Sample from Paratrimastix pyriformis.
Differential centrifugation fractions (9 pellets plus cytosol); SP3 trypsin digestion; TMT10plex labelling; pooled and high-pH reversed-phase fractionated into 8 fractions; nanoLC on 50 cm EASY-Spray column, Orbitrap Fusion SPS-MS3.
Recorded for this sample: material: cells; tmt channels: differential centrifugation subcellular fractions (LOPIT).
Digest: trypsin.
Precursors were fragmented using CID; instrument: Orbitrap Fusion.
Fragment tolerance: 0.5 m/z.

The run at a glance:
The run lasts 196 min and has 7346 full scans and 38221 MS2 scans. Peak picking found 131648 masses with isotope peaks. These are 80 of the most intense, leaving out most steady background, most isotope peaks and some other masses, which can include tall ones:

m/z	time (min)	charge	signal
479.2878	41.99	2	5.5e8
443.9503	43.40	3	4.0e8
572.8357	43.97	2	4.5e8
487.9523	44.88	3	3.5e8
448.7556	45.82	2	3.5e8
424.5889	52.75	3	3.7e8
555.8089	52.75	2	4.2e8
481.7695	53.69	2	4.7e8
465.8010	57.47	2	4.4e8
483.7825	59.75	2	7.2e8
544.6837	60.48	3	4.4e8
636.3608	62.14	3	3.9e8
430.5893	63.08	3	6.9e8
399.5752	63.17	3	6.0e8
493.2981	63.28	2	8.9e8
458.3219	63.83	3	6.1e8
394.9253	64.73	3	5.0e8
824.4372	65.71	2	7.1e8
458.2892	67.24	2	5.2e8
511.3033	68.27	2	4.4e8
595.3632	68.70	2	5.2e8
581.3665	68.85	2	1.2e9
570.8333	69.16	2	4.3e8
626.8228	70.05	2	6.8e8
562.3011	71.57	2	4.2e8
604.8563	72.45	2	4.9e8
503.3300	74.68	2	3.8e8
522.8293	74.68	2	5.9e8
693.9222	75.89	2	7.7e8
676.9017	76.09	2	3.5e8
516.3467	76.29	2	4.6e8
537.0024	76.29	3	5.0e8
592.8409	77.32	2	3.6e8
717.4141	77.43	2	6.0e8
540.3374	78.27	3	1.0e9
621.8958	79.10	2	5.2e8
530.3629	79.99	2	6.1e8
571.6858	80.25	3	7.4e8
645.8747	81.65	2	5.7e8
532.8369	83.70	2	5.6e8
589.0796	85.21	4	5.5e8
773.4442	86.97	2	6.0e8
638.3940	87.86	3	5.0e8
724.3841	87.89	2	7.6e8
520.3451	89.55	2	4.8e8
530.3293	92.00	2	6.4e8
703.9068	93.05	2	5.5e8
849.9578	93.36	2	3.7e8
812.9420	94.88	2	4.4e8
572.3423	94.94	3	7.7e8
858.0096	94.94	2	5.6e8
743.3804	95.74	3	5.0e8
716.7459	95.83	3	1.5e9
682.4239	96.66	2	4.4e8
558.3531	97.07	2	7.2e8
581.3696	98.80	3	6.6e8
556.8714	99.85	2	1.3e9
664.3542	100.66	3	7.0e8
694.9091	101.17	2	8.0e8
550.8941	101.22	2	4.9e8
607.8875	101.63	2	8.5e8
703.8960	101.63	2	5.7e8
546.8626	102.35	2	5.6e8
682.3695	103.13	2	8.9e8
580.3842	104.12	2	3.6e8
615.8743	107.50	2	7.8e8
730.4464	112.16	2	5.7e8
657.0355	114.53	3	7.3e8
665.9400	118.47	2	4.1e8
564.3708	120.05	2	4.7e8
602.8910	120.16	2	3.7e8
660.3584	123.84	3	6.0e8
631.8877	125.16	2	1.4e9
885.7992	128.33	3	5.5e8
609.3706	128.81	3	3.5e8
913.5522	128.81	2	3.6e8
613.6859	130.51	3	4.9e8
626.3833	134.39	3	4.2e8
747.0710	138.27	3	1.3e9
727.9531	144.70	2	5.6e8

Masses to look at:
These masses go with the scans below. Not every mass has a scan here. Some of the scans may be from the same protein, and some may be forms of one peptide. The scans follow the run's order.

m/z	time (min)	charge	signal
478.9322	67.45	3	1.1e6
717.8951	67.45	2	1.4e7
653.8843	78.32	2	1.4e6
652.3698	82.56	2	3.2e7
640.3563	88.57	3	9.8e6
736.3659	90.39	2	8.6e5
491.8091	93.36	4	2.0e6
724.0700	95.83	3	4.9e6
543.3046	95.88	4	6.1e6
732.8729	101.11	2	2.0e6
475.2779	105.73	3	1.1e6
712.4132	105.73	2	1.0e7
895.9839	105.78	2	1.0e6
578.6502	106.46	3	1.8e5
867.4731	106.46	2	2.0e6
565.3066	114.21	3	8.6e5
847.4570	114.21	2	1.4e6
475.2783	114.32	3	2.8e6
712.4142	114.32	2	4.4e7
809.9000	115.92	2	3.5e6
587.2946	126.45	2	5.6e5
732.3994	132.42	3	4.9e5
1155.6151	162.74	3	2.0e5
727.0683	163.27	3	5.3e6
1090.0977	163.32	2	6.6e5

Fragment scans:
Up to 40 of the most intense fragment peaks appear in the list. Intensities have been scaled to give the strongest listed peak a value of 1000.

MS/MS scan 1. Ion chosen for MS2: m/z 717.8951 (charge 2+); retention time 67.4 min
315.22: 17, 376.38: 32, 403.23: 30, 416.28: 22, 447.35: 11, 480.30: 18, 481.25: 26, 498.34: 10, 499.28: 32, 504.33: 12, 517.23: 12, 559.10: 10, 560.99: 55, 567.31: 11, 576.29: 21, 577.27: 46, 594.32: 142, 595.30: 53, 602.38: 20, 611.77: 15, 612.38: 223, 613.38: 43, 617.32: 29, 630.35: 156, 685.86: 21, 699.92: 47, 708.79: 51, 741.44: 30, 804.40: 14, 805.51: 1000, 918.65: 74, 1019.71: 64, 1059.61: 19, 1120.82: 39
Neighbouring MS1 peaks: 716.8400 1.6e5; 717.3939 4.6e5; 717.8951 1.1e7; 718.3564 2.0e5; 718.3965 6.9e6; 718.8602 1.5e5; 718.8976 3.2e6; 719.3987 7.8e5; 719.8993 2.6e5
Peptide call: NSLTTLPM[+15.9949]GGAK[+229.1629]
How sure: almost certain, 99%
What each peak is: y6 at 805.51, b6-H2O at 612.38, b6 at 630.35, y7 at 918.65, y8 at 1019.71, y9++ at 560.99, y9 at 1120.82, y1 at 376.38, b5-H2O at 499.28, y6++ at 403.23, b4 at 416.28, a6 at 602.38, b11 at 1059.61, b3 at 315.22

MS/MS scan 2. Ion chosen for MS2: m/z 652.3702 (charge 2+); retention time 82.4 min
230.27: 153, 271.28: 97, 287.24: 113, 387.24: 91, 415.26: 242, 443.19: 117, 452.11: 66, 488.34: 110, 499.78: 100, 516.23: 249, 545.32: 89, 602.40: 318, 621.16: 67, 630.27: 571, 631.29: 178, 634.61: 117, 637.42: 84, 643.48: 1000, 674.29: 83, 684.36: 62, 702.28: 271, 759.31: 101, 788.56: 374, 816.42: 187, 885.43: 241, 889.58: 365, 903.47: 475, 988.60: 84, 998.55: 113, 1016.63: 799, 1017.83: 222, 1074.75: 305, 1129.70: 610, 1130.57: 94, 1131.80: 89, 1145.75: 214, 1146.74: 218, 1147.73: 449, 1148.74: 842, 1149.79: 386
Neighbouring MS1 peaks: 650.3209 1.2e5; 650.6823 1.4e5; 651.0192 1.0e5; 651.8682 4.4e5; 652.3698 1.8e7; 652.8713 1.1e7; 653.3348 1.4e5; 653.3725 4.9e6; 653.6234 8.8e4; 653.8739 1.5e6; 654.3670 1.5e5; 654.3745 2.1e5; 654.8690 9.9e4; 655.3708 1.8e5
Peptide call: [+229.1629]-GQTWGGSLIR
How sure: almost certain, 99%
What each peak is: prec-H2O++ at 643.48, b8 at 1016.63, b9 at 1129.70, b7 at 903.47, y7 at 788.56, y8 at 889.58, y6 at 602.40, b4 at 702.28, b3 at 516.23, b2 at 415.26, b7-H2O at 885.43, b8 M+1 at 1017.83, b6 at 816.42, b8-H2O at 998.55, b1 at 287.24, y4 or a3 at 488.34, b5 at 759.31, y2-NH3 at 271.28, b9 M+1 at 1130.57, a2 at 387.24, y5 at 545.32, a8 at 988.60, a4 at 674.29, b4-H2O at 684.36

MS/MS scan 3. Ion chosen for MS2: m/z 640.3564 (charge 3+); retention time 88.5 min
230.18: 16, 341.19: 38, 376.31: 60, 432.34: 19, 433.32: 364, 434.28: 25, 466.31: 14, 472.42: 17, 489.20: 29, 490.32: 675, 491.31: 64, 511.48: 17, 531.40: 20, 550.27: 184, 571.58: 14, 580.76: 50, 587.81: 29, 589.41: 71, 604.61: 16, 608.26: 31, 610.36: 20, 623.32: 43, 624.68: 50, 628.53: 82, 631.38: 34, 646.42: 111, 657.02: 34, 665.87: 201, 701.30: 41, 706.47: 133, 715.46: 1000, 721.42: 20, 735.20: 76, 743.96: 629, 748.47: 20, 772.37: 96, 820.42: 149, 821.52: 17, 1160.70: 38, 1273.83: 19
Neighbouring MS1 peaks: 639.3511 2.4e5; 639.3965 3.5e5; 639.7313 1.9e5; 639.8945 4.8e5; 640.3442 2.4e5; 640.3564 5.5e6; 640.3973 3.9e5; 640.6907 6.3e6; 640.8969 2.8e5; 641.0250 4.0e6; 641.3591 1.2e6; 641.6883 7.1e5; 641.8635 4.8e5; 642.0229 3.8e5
Peptide call: HIGANIDVPAGDIGVGGK[+229.1629]
How sure: almost certain, 99%
What each peak is: b15++ at 715.46, y3 at 490.32, b16++ at 743.96, y2 at 433.32, b14++ at 665.87, y10++ at 550.27, b8 at 820.42, b15-H2O++ at 706.47, y5 at 646.42, b17++ at 772.37, b13-H2O++ at 628.53, y4 at 589.41, y3 M+1 at 491.31, y1 at 376.31, b12++ at 580.76, b12 at 1160.70, b14-H2O++ at 657.02, y2 M+1 at 434.28, b7 at 721.42, b8 M+1 at 821.52

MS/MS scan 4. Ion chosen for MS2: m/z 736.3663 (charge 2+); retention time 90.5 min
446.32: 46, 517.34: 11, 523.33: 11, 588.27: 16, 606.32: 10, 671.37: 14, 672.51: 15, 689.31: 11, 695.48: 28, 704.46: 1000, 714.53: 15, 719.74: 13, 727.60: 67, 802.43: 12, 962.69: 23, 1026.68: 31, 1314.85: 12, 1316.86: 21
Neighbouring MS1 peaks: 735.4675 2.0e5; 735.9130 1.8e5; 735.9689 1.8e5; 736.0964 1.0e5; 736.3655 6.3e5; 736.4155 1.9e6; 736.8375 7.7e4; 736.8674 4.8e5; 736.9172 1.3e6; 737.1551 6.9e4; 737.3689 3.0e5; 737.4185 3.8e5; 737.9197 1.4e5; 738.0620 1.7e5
Peptide call: [+229.1629]-C[+57.0215]QSFMTELAR
How sure: about even, 60%
Close rivals: another sequence or form - about even, 40%
What each peak is: prec-H2O++ at 727.60, b3-NH3 at 588.27

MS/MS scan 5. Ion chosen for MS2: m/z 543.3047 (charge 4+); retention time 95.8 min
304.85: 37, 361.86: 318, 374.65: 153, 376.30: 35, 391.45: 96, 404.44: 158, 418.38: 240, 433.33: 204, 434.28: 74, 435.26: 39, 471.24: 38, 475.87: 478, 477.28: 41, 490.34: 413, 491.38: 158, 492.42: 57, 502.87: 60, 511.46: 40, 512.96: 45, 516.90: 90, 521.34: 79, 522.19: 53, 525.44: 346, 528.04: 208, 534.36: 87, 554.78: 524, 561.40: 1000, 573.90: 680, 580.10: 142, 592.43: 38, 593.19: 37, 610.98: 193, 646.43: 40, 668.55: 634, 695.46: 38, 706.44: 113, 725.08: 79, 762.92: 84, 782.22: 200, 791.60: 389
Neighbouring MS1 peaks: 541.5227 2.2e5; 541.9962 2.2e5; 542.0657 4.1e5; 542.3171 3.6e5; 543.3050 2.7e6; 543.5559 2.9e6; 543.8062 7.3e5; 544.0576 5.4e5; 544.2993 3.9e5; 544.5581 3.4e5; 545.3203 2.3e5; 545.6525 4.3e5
Relative to scan 3, this peptide measures about 251.14 Da heavier. Shared peaks include scan 3's y1, y2, y3 and y5. Shifted by that mass, divided by the ion's charge: scan 3's b12++ to 706.44, b14++ to 791.60.
Peptide call: [+229.1629]-HIGANIDVPAGDIGVGGK[+229.1629], carrying a sodium ion in place of a proton (+21.982 Da) at an undetermined site
How sure: highly likely, 90%
What each peak is: y10++ at 561.40, b9++ at 573.90, y12++ at 668.55, b7++ at 475.87, y3 at 490.34, b14++ at 791.60, b8++ at 525.44, b5++ at 361.86, b6++ at 418.38, y2 at 433.33, y14++ at 782.22, y11++ at 610.98, y3 M+1 at 491.38, b12++ at 706.44, b13++ at 762.92, y13++ at 725.08, y2 M+1 at 434.28, y9++ at 512.96, y8++ at 477.28, y5 at 646.43, b4++ at 304.85, y1 at 376.30

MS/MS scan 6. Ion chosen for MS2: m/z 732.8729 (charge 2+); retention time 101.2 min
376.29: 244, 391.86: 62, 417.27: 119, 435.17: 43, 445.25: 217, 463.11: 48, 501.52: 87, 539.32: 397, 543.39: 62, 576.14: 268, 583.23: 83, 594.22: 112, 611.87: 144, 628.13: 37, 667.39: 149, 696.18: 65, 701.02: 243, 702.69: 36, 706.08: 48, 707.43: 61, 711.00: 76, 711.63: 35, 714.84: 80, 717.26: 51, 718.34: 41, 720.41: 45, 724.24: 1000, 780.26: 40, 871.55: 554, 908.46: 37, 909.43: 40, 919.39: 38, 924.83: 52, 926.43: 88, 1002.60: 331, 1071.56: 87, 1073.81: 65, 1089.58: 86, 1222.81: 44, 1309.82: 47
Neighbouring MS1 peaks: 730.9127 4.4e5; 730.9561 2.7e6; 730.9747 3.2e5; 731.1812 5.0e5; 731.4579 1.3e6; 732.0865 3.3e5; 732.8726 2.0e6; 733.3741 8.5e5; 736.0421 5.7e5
Peptide call: EIGYMFGQYK[+229.1629]
How sure: almost certain, 99%
What each peak is: y5 at 871.55, y2 at 539.32, y6 at 1002.60, b5-H2O at 576.14, y1 at 376.29, b4-H2O at 445.25, y3 at 667.39, y8++ at 611.87, b5 at 594.22, b8 at 926.43, b9-H2O at 1071.56, b9 at 1089.58, y7++ at 583.23, y4-NH3 at 707.43, b4 at 463.11, a4 at 435.17, b8-NH3 at 909.43, b7-H2O at 780.26, b8-H2O at 908.46

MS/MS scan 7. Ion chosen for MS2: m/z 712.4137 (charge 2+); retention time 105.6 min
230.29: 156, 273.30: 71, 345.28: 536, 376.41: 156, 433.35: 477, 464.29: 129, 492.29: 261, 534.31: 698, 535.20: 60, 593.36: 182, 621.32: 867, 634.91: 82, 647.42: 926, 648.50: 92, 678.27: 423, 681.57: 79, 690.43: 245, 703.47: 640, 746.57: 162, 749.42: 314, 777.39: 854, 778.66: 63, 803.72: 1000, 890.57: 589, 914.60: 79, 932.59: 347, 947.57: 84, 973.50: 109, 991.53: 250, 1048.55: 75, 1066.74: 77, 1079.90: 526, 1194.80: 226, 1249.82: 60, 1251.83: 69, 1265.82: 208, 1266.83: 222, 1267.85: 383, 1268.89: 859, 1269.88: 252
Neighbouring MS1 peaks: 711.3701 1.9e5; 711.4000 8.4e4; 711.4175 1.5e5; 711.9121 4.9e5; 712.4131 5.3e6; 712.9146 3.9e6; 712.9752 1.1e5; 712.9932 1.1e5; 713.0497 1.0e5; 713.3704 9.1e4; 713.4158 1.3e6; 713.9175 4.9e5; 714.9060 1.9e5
Peptide call: [+229.1629]-N[+0.9840]FEGVLTGK[+229.1629]
How sure: almost certain, 99%
What each peak is: y6 at 803.72, y4 at 647.42, b3 at 621.32, b5 at 777.39, y3 at 534.31, prec-H2O++ at 703.47, b6 at 890.57, b1 at 345.28, y2 at 433.35, b4 at 678.27, y7 at 932.59, b2 at 492.29, b7 at 991.53, a3 at 593.36, y5 at 746.57, y1 at 376.41, a2 at 464.29, b7-H2O at 973.50, y4 M+1 at 648.50, y7-H2O at 914.60, b8 at 1048.55, y3 M+1 at 535.20

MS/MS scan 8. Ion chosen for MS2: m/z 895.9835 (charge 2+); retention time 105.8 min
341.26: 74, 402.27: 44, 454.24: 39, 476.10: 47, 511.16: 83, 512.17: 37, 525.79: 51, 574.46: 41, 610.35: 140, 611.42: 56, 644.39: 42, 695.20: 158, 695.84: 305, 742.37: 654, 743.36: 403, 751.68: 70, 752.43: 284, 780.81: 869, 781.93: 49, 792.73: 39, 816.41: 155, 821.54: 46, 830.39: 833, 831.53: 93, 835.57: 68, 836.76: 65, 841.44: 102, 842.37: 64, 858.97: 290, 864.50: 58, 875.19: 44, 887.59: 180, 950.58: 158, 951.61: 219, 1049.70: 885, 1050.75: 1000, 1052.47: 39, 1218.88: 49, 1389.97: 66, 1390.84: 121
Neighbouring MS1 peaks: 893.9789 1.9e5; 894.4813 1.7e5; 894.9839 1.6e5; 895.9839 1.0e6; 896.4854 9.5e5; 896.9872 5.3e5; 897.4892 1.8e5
Peptide call: [+229.1629]-HIGANIDVPAGDIGVGG
How sure: almost certain, 99%
What each peak is: b8 at 1049.70, b14++ at 780.81, b15++ at 830.39, y9 at 742.37, y9 M+1 at 743.36, b12++ at 695.84, b7 at 950.58, y10 at 841.44, b6 at 835.57, b12 at 1389.97, y10 M+1 at 842.37, y5 at 402.27, y7 at 574.46

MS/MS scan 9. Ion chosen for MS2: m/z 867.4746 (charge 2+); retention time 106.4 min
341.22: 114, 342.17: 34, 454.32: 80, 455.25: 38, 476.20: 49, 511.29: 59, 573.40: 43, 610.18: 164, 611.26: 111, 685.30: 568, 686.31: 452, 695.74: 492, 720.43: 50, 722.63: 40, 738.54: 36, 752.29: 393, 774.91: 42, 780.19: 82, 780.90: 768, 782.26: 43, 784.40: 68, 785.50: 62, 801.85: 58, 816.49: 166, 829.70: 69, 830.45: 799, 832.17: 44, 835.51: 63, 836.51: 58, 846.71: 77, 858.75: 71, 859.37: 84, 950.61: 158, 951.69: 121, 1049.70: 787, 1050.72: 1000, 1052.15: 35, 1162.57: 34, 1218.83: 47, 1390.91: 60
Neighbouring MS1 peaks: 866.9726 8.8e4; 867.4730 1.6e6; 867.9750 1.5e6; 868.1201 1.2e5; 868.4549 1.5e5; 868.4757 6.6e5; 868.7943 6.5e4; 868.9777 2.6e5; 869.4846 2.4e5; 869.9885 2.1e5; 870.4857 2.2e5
Relative to scan 8, this peptide measures about 57.02 Da lighter. Shared peaks include scan 8's b6, b7, b8, b12++, b14++ and b15++. Moved by the same mass: that scan's y9 to 685.30 (y8 here), y10 to 784.40 (y9 here).
Peptide call: [+229.1629]-HIGANIDVPAGDIGVG
How sure: almost certain, 99%
What each peak is: b15++ at 830.45, b8 at 1049.70, b14++ at 780.90, y8 at 685.30, b12++ at 695.74, b13++ at 752.29, b7 at 950.61, b7 M+1 at 951.69, prec-NH3++ at 859.37, y9 at 784.40, b6 at 835.51, b5 at 722.63

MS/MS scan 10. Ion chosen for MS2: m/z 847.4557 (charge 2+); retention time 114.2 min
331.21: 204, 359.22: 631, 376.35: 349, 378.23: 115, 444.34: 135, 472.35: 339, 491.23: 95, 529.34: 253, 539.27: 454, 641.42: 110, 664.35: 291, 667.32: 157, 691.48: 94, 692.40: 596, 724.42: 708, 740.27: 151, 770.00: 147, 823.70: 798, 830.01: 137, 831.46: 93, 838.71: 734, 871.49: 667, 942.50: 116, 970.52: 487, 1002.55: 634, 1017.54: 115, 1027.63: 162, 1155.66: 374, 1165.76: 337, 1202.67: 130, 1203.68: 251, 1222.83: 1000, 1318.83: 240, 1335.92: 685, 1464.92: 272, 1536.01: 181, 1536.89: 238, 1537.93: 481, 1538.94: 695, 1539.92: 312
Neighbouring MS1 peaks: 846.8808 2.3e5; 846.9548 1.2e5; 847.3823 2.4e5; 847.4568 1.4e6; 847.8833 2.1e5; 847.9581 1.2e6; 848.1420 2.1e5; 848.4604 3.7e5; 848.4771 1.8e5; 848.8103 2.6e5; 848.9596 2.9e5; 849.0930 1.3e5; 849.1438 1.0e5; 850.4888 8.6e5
Against scan 6, this peptide measures about 229.17 Da heavier. Shared peaks include that scan's y1, y2, y3, y5 and y6. Shifted by that mass: scan 6's b4 to 692.40, b8 to 1155.66.
Peptide call: [+229.1629]-EIGYMFGQYK[+229.1629]
How sure: almost certain, 99%
What each peak is: y8 at 1222.83, prec-H2O++ at 838.71, y4 at 724.42, y9 at 1335.92, y5 at 871.49, y6 at 1002.55, b1 at 359.22, b4 at 692.40, b6 at 970.52, y2 at 539.27, b8 at 1155.66, y1 at 376.35, b2 at 472.35, y7 at 1165.76, a4 at 664.35, b3 at 529.34, b9 or y9-NH3 at 1318.83, a1 at 331.21, b7 at 1027.63, y3 at 667.32, a2 at 444.34, a6 at 942.50

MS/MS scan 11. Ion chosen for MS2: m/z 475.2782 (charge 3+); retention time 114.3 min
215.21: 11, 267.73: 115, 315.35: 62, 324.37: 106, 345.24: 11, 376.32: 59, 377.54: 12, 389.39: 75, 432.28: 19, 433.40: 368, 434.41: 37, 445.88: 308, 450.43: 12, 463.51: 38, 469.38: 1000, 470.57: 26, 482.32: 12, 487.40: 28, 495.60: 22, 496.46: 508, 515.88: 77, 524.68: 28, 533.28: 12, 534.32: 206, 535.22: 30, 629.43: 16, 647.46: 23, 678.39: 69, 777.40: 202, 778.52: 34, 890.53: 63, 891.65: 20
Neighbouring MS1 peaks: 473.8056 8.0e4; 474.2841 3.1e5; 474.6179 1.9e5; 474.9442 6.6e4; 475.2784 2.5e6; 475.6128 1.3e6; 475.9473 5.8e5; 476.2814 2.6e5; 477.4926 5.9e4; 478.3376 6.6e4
Same neutral mass as scan 7, in a different charge state, but 9 min later. The peaks in common include that scan's b1, b4, b5, b6, y1, y2, y3 and y4.
Peptide call: [+229.1629]-N[+0.9840]FEGVLTGK[+229.1629]
How sure: almost certain, 98%
What each peak is: prec-H2O+++ at 469.38, b7++ at 496.46, y2 at 433.40, b6++ at 445.88, y3 at 534.32, b5 at 777.40, y3++ at 267.73, y4++ at 324.37, b8-H2O++ at 515.88, b5++ at 389.39, b4 at 678.39, b6 at 890.53, y4-H2O++ at 315.35, y1 at 376.32, y2 M+1 at 434.41, b5 M+1 at 778.52, y3 M+1 at 535.22, b7-H2O++ at 487.40, y4 at 647.46, b6 M+1 at 891.65, b1 at 345.24

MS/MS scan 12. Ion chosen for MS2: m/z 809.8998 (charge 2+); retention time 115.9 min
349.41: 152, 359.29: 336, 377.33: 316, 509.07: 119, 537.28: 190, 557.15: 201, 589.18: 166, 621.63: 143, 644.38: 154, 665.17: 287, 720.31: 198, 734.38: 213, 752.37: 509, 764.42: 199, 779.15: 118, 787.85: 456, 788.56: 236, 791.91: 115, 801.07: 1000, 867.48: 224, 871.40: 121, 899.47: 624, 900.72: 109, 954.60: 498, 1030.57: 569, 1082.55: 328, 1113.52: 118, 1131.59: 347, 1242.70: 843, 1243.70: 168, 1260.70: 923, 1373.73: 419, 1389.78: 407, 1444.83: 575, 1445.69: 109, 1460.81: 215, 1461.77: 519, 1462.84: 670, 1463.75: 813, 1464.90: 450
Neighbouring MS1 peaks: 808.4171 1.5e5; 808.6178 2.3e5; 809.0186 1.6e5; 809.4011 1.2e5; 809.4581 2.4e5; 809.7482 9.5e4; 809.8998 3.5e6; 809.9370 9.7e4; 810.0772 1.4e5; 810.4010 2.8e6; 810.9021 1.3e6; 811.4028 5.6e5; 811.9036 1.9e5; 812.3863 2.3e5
Peptide call: [+229.1629]-FC[+57.0215]QSFMTELAR
How sure: almost certain, 99%
What each peak is: prec-H2O++ at 801.07, b8 at 1260.70, y10 at 1242.70, b5 at 899.47, b10 at 1444.83, b6 at 1030.57, b4 at 752.37, y8 at 954.60, b9 at 1373.73, b7 at 1131.59, y3 at 359.29, y9 at 1082.55, b1 at 377.33, y7 at 867.48, b4-H2O at 734.38, y6 at 720.31, b2 at 537.28, y10 M+1 at 1243.70, a1 at 349.41, b7-H2O at 1113.52, b10 M+1 at 1445.69

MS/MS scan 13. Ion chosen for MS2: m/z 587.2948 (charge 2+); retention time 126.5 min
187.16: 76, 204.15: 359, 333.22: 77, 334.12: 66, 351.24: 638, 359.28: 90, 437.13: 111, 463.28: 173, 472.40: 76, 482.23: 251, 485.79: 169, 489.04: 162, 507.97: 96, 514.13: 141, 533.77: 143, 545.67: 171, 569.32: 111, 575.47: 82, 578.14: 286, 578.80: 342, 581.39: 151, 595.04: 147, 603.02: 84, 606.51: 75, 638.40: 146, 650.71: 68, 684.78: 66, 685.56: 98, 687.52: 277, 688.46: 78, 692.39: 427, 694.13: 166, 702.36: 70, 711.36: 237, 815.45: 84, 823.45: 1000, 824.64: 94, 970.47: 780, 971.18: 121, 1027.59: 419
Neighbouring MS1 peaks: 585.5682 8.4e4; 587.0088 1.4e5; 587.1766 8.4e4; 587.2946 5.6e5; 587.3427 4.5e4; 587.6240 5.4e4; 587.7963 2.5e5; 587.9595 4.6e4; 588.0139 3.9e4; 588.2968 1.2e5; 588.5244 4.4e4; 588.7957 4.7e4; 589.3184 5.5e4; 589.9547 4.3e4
Against scan 10, this peptide measures about 520.32 Da lighter. Shared peaks include that scan's b1, b2, b4, b6 and b7. Shifted by that mass: that scan's y4 to 204.15 (y2 here), y5 to 351.24 (y3 here), y6 to 482.23 (y4 here), y8 to 702.36 (y6 here), y9 to 815.45 (y7 here).
Peptide call: [+229.1629]-EIGYMFGQ
How sure: almost certain, 99%
What each peak is: b5 at 823.45, b6 at 970.47, y3 at 351.24, b4 at 692.39, b7 at 1027.59, y2 at 204.15, prec-H2O++ at 578.14, y4 at 482.23, b5 M+1 at 824.64, b1 at 359.28, y7 at 815.45, y3-H2O at 333.22, b2 at 472.40, y2-NH3 at 187.16, y6 at 702.36

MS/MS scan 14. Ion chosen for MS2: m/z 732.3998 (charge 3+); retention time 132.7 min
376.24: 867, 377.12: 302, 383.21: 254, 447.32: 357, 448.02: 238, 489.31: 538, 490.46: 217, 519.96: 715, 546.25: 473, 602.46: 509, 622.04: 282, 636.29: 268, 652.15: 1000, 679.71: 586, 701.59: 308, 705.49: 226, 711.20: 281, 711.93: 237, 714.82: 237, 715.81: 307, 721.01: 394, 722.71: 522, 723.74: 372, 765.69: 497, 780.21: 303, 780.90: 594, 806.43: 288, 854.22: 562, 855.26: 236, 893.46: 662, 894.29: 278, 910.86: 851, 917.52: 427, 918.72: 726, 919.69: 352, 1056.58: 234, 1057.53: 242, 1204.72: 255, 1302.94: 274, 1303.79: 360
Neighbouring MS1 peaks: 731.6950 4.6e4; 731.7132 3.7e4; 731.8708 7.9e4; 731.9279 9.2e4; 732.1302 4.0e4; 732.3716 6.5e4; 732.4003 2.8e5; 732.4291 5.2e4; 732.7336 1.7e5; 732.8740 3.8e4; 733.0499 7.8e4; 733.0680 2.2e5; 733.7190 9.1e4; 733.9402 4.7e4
Peptide call: [+229.1629]-ATGYGLTYFVQEM[+15.9949]LK[+229.1629]
How sure: almost certain, 99%
What each peak is: y8++ or b10++ at 652.15, y1 at 376.24, b14++ at 910.86, b8-H2O++ at 519.96, y5 or b7 at 893.46, b12++ at 780.90, b13++ at 854.22, y2 at 489.31, b9++ at 602.46, b7++ at 447.32, b11++ at 715.81, y1 M+1 at 377.12, y3 at 636.29, y4++ at 383.21, b8 at 1056.58, y2 M+1 at 490.46

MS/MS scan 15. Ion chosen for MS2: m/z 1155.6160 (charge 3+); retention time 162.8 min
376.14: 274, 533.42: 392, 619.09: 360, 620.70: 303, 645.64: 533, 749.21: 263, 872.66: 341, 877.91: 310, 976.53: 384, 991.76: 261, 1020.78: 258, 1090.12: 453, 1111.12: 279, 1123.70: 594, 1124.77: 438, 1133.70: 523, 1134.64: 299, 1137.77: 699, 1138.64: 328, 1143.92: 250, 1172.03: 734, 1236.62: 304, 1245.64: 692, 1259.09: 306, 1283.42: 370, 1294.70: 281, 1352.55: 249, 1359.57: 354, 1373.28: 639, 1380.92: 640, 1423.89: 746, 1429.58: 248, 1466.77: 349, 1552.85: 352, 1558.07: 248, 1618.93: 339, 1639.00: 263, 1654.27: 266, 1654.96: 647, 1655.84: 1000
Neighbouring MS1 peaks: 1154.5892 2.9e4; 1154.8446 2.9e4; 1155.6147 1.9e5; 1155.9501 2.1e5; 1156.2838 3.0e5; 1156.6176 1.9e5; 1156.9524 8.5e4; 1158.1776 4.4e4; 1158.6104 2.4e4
Peptide call: [+229.1629]-GQTW[+3.9949]GGSLIRPEATGYGLTYFVQEMLK[+229.1629]
How sure: less likely, 35%
Close rivals: another sequence or form - more likely than not, 65%
What each peak is: b20++ at 1172.03, y7 at 1123.70, b10++ at 645.64, b9 at 1133.70, b19++ at 1090.12, y7 M+1 at 1124.77, y6 at 976.53, y3 at 620.70, b9 M+1 at 1134.64, b22++ at 1294.70, y1 at 376.14, y4 at 749.21, b8 at 1020.78, y11 at 1558.07

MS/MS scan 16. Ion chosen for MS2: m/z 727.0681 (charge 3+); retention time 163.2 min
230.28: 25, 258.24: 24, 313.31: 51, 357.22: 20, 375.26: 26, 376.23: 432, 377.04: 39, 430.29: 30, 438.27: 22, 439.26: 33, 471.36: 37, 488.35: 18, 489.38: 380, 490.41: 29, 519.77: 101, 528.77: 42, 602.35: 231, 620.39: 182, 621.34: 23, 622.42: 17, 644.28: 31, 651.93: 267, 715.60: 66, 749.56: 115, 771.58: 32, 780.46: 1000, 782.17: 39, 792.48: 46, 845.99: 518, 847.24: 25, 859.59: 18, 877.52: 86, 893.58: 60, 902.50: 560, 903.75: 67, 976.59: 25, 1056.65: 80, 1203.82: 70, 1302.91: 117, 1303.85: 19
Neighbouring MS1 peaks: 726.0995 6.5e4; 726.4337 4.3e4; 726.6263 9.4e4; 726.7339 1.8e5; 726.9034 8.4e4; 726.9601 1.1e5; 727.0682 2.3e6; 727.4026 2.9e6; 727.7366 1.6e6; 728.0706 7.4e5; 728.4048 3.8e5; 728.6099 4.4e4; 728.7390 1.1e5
Relative to scan 14, the neutral mass is about 16.00 Da lighter. The peaks in common include that scan's b8, b12++, y1 and y2. Shifted by that mass, divided by the ion's charge: scan 14's b13++ to 845.99, b14++ to 902.50, y3 to 620.39, y4++ to 375.26.
Peptide call: [+229.1629]-ATGYGLTYFVQEMLK[+229.1629]
How sure: almost certain, 99%
What each peak is: b12++ at 780.46, b14++ at 902.50, b13++ at 845.99, y1 at 376.23, y2 at 489.38, b10++ at 651.93, b9++ or y3-H2O at 602.35, y3 at 620.39, b10 at 1302.91, y4 at 749.56, b8-H2O++ at 519.77, y5 at 877.52, b8 at 1056.65, b9 at 1203.82, b7 at 893.58, b6 at 792.48, b8++ at 528.77, y1 M+1 at 377.04, y2-H2O at 471.36, y5++ at 439.26, b12-H2O++ at 771.58, y2 M+1 at 490.41, y4++ at 375.26, y6 at 976.59, y3 M+1 at 621.34, b7-H2O++ at 438.27, b10 M+1 at 1303.85, b4 at 622.42

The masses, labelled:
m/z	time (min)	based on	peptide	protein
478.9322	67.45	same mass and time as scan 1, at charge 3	NSLTTLPM[+15.9949]GGAK[+229.1629]	Glutamate dehydrogenase (A0ABQ8UHX7)
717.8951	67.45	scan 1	NSLTTLPM[+15.9949]GGAK[+229.1629]	Glutamate dehydrogenase (A0ABQ8UHX7)
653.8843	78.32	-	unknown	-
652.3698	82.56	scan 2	[+229.1629]-GQTWGGSLIR	Glutamate dehydrogenase (A0ABQ8UHX7)
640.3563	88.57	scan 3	HIGANIDVPAGDIGVGGK[+229.1629]	Glutamate dehydrogenase (A0ABQ8UHX7)
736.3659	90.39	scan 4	[+229.1629]-C[+57.0215]QSFMTELAR (uncertain)	Glutamate dehydrogenase (A0ABQ8UHX7), if the peptide is right
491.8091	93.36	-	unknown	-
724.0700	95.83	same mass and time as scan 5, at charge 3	[+229.1629]-HIGANIDVPAGDIGVGGK[+229.1629] plus a sodium ion in place of a proton (+21.982 Da), site not determined	Glutamate dehydrogenase (A0ABQ8UHX7)
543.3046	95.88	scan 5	[+229.1629]-HIGANIDVPAGDIGVGGK[+229.1629] and a sodium ion in place of a proton (+21.982 Da), position not fixed by the fragments	Glutamate dehydrogenase (A0ABQ8UHX7)
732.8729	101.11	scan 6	EIGYMFGQYK[+229.1629]	Glutamate dehydrogenase (A0ABQ8UHX7)
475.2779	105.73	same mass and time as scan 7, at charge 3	[+229.1629]-N[+0.9840]FEGVLTGK[+229.1629]	Glutamate dehydrogenase (A0ABQ8UHX7)
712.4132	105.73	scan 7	[+229.1629]-N[+0.9840]FEGVLTGK[+229.1629]	Glutamate dehydrogenase (A0ABQ8UHX7)
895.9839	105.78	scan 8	[+229.1629]-HIGANIDVPAGDIGVGG	Glutamate dehydrogenase (A0ABQ8UHX7)
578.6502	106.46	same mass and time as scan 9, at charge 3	[+229.1629]-HIGANIDVPAGDIGVG	Glutamate dehydrogenase (A0ABQ8UHX7)
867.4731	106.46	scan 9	[+229.1629]-HIGANIDVPAGDIGVG	Glutamate dehydrogenase (A0ABQ8UHX7)
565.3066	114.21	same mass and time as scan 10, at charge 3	[+229.1629]-EIGYMFGQYK[+229.1629]	Glutamate dehydrogenase (A0ABQ8UHX7)
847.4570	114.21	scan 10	[+229.1629]-EIGYMFGQYK[+229.1629]	Glutamate dehydrogenase (A0ABQ8UHX7)
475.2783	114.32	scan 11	[+229.1629]-N[+0.9840]FEGVLTGK[+229.1629]	Glutamate dehydrogenase (A0ABQ8UHX7)
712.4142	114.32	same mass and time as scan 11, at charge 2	[+229.1629]-N[+0.9840]FEGVLTGK[+229.1629]	Glutamate dehydrogenase (A0ABQ8UHX7)
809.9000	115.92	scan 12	[+229.1629]-FC[+57.0215]QSFMTELAR	Glutamate dehydrogenase (A0ABQ8UHX7)
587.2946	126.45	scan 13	[+229.1629]-EIGYMFGQ	Glutamate dehydrogenase (A0ABQ8UHX7)
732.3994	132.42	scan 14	[+229.1629]-ATGYGLTYFVQEM[+15.9949]LK[+229.1629]	Glutamate dehydrogenase (A0ABQ8UHX7)
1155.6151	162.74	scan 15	[+229.1629]-GQTW[+3.9949]GGSLIRPEATGYGLTYFVQEMLK[+229.1629] (only a guess)	Glutamate dehydrogenase (A0ABQ8UHX7), if the peptide is right
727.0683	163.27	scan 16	[+229.1629]-ATGYGLTYFVQEMLK[+229.1629]	Glutamate dehydrogenase (A0ABQ8UHX7)
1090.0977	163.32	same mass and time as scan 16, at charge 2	[+229.1629]-ATGYGLTYFVQEMLK[+229.1629]	Glutamate dehydrogenase (A0ABQ8UHX7)

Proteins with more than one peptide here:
- Scans 1, 2, 3, 5, 6, 7, 8, 9, 10, 11, 12, 13, 14 and 16: 10 peptides of Glutamate dehydrogenase (PAPYR_6291, A0ABQ8UHX7). These scans cover residues 115-126, 144-182, 187-205 and 208-222 of its 447 residues. Scans 4 and 15 may belong here too.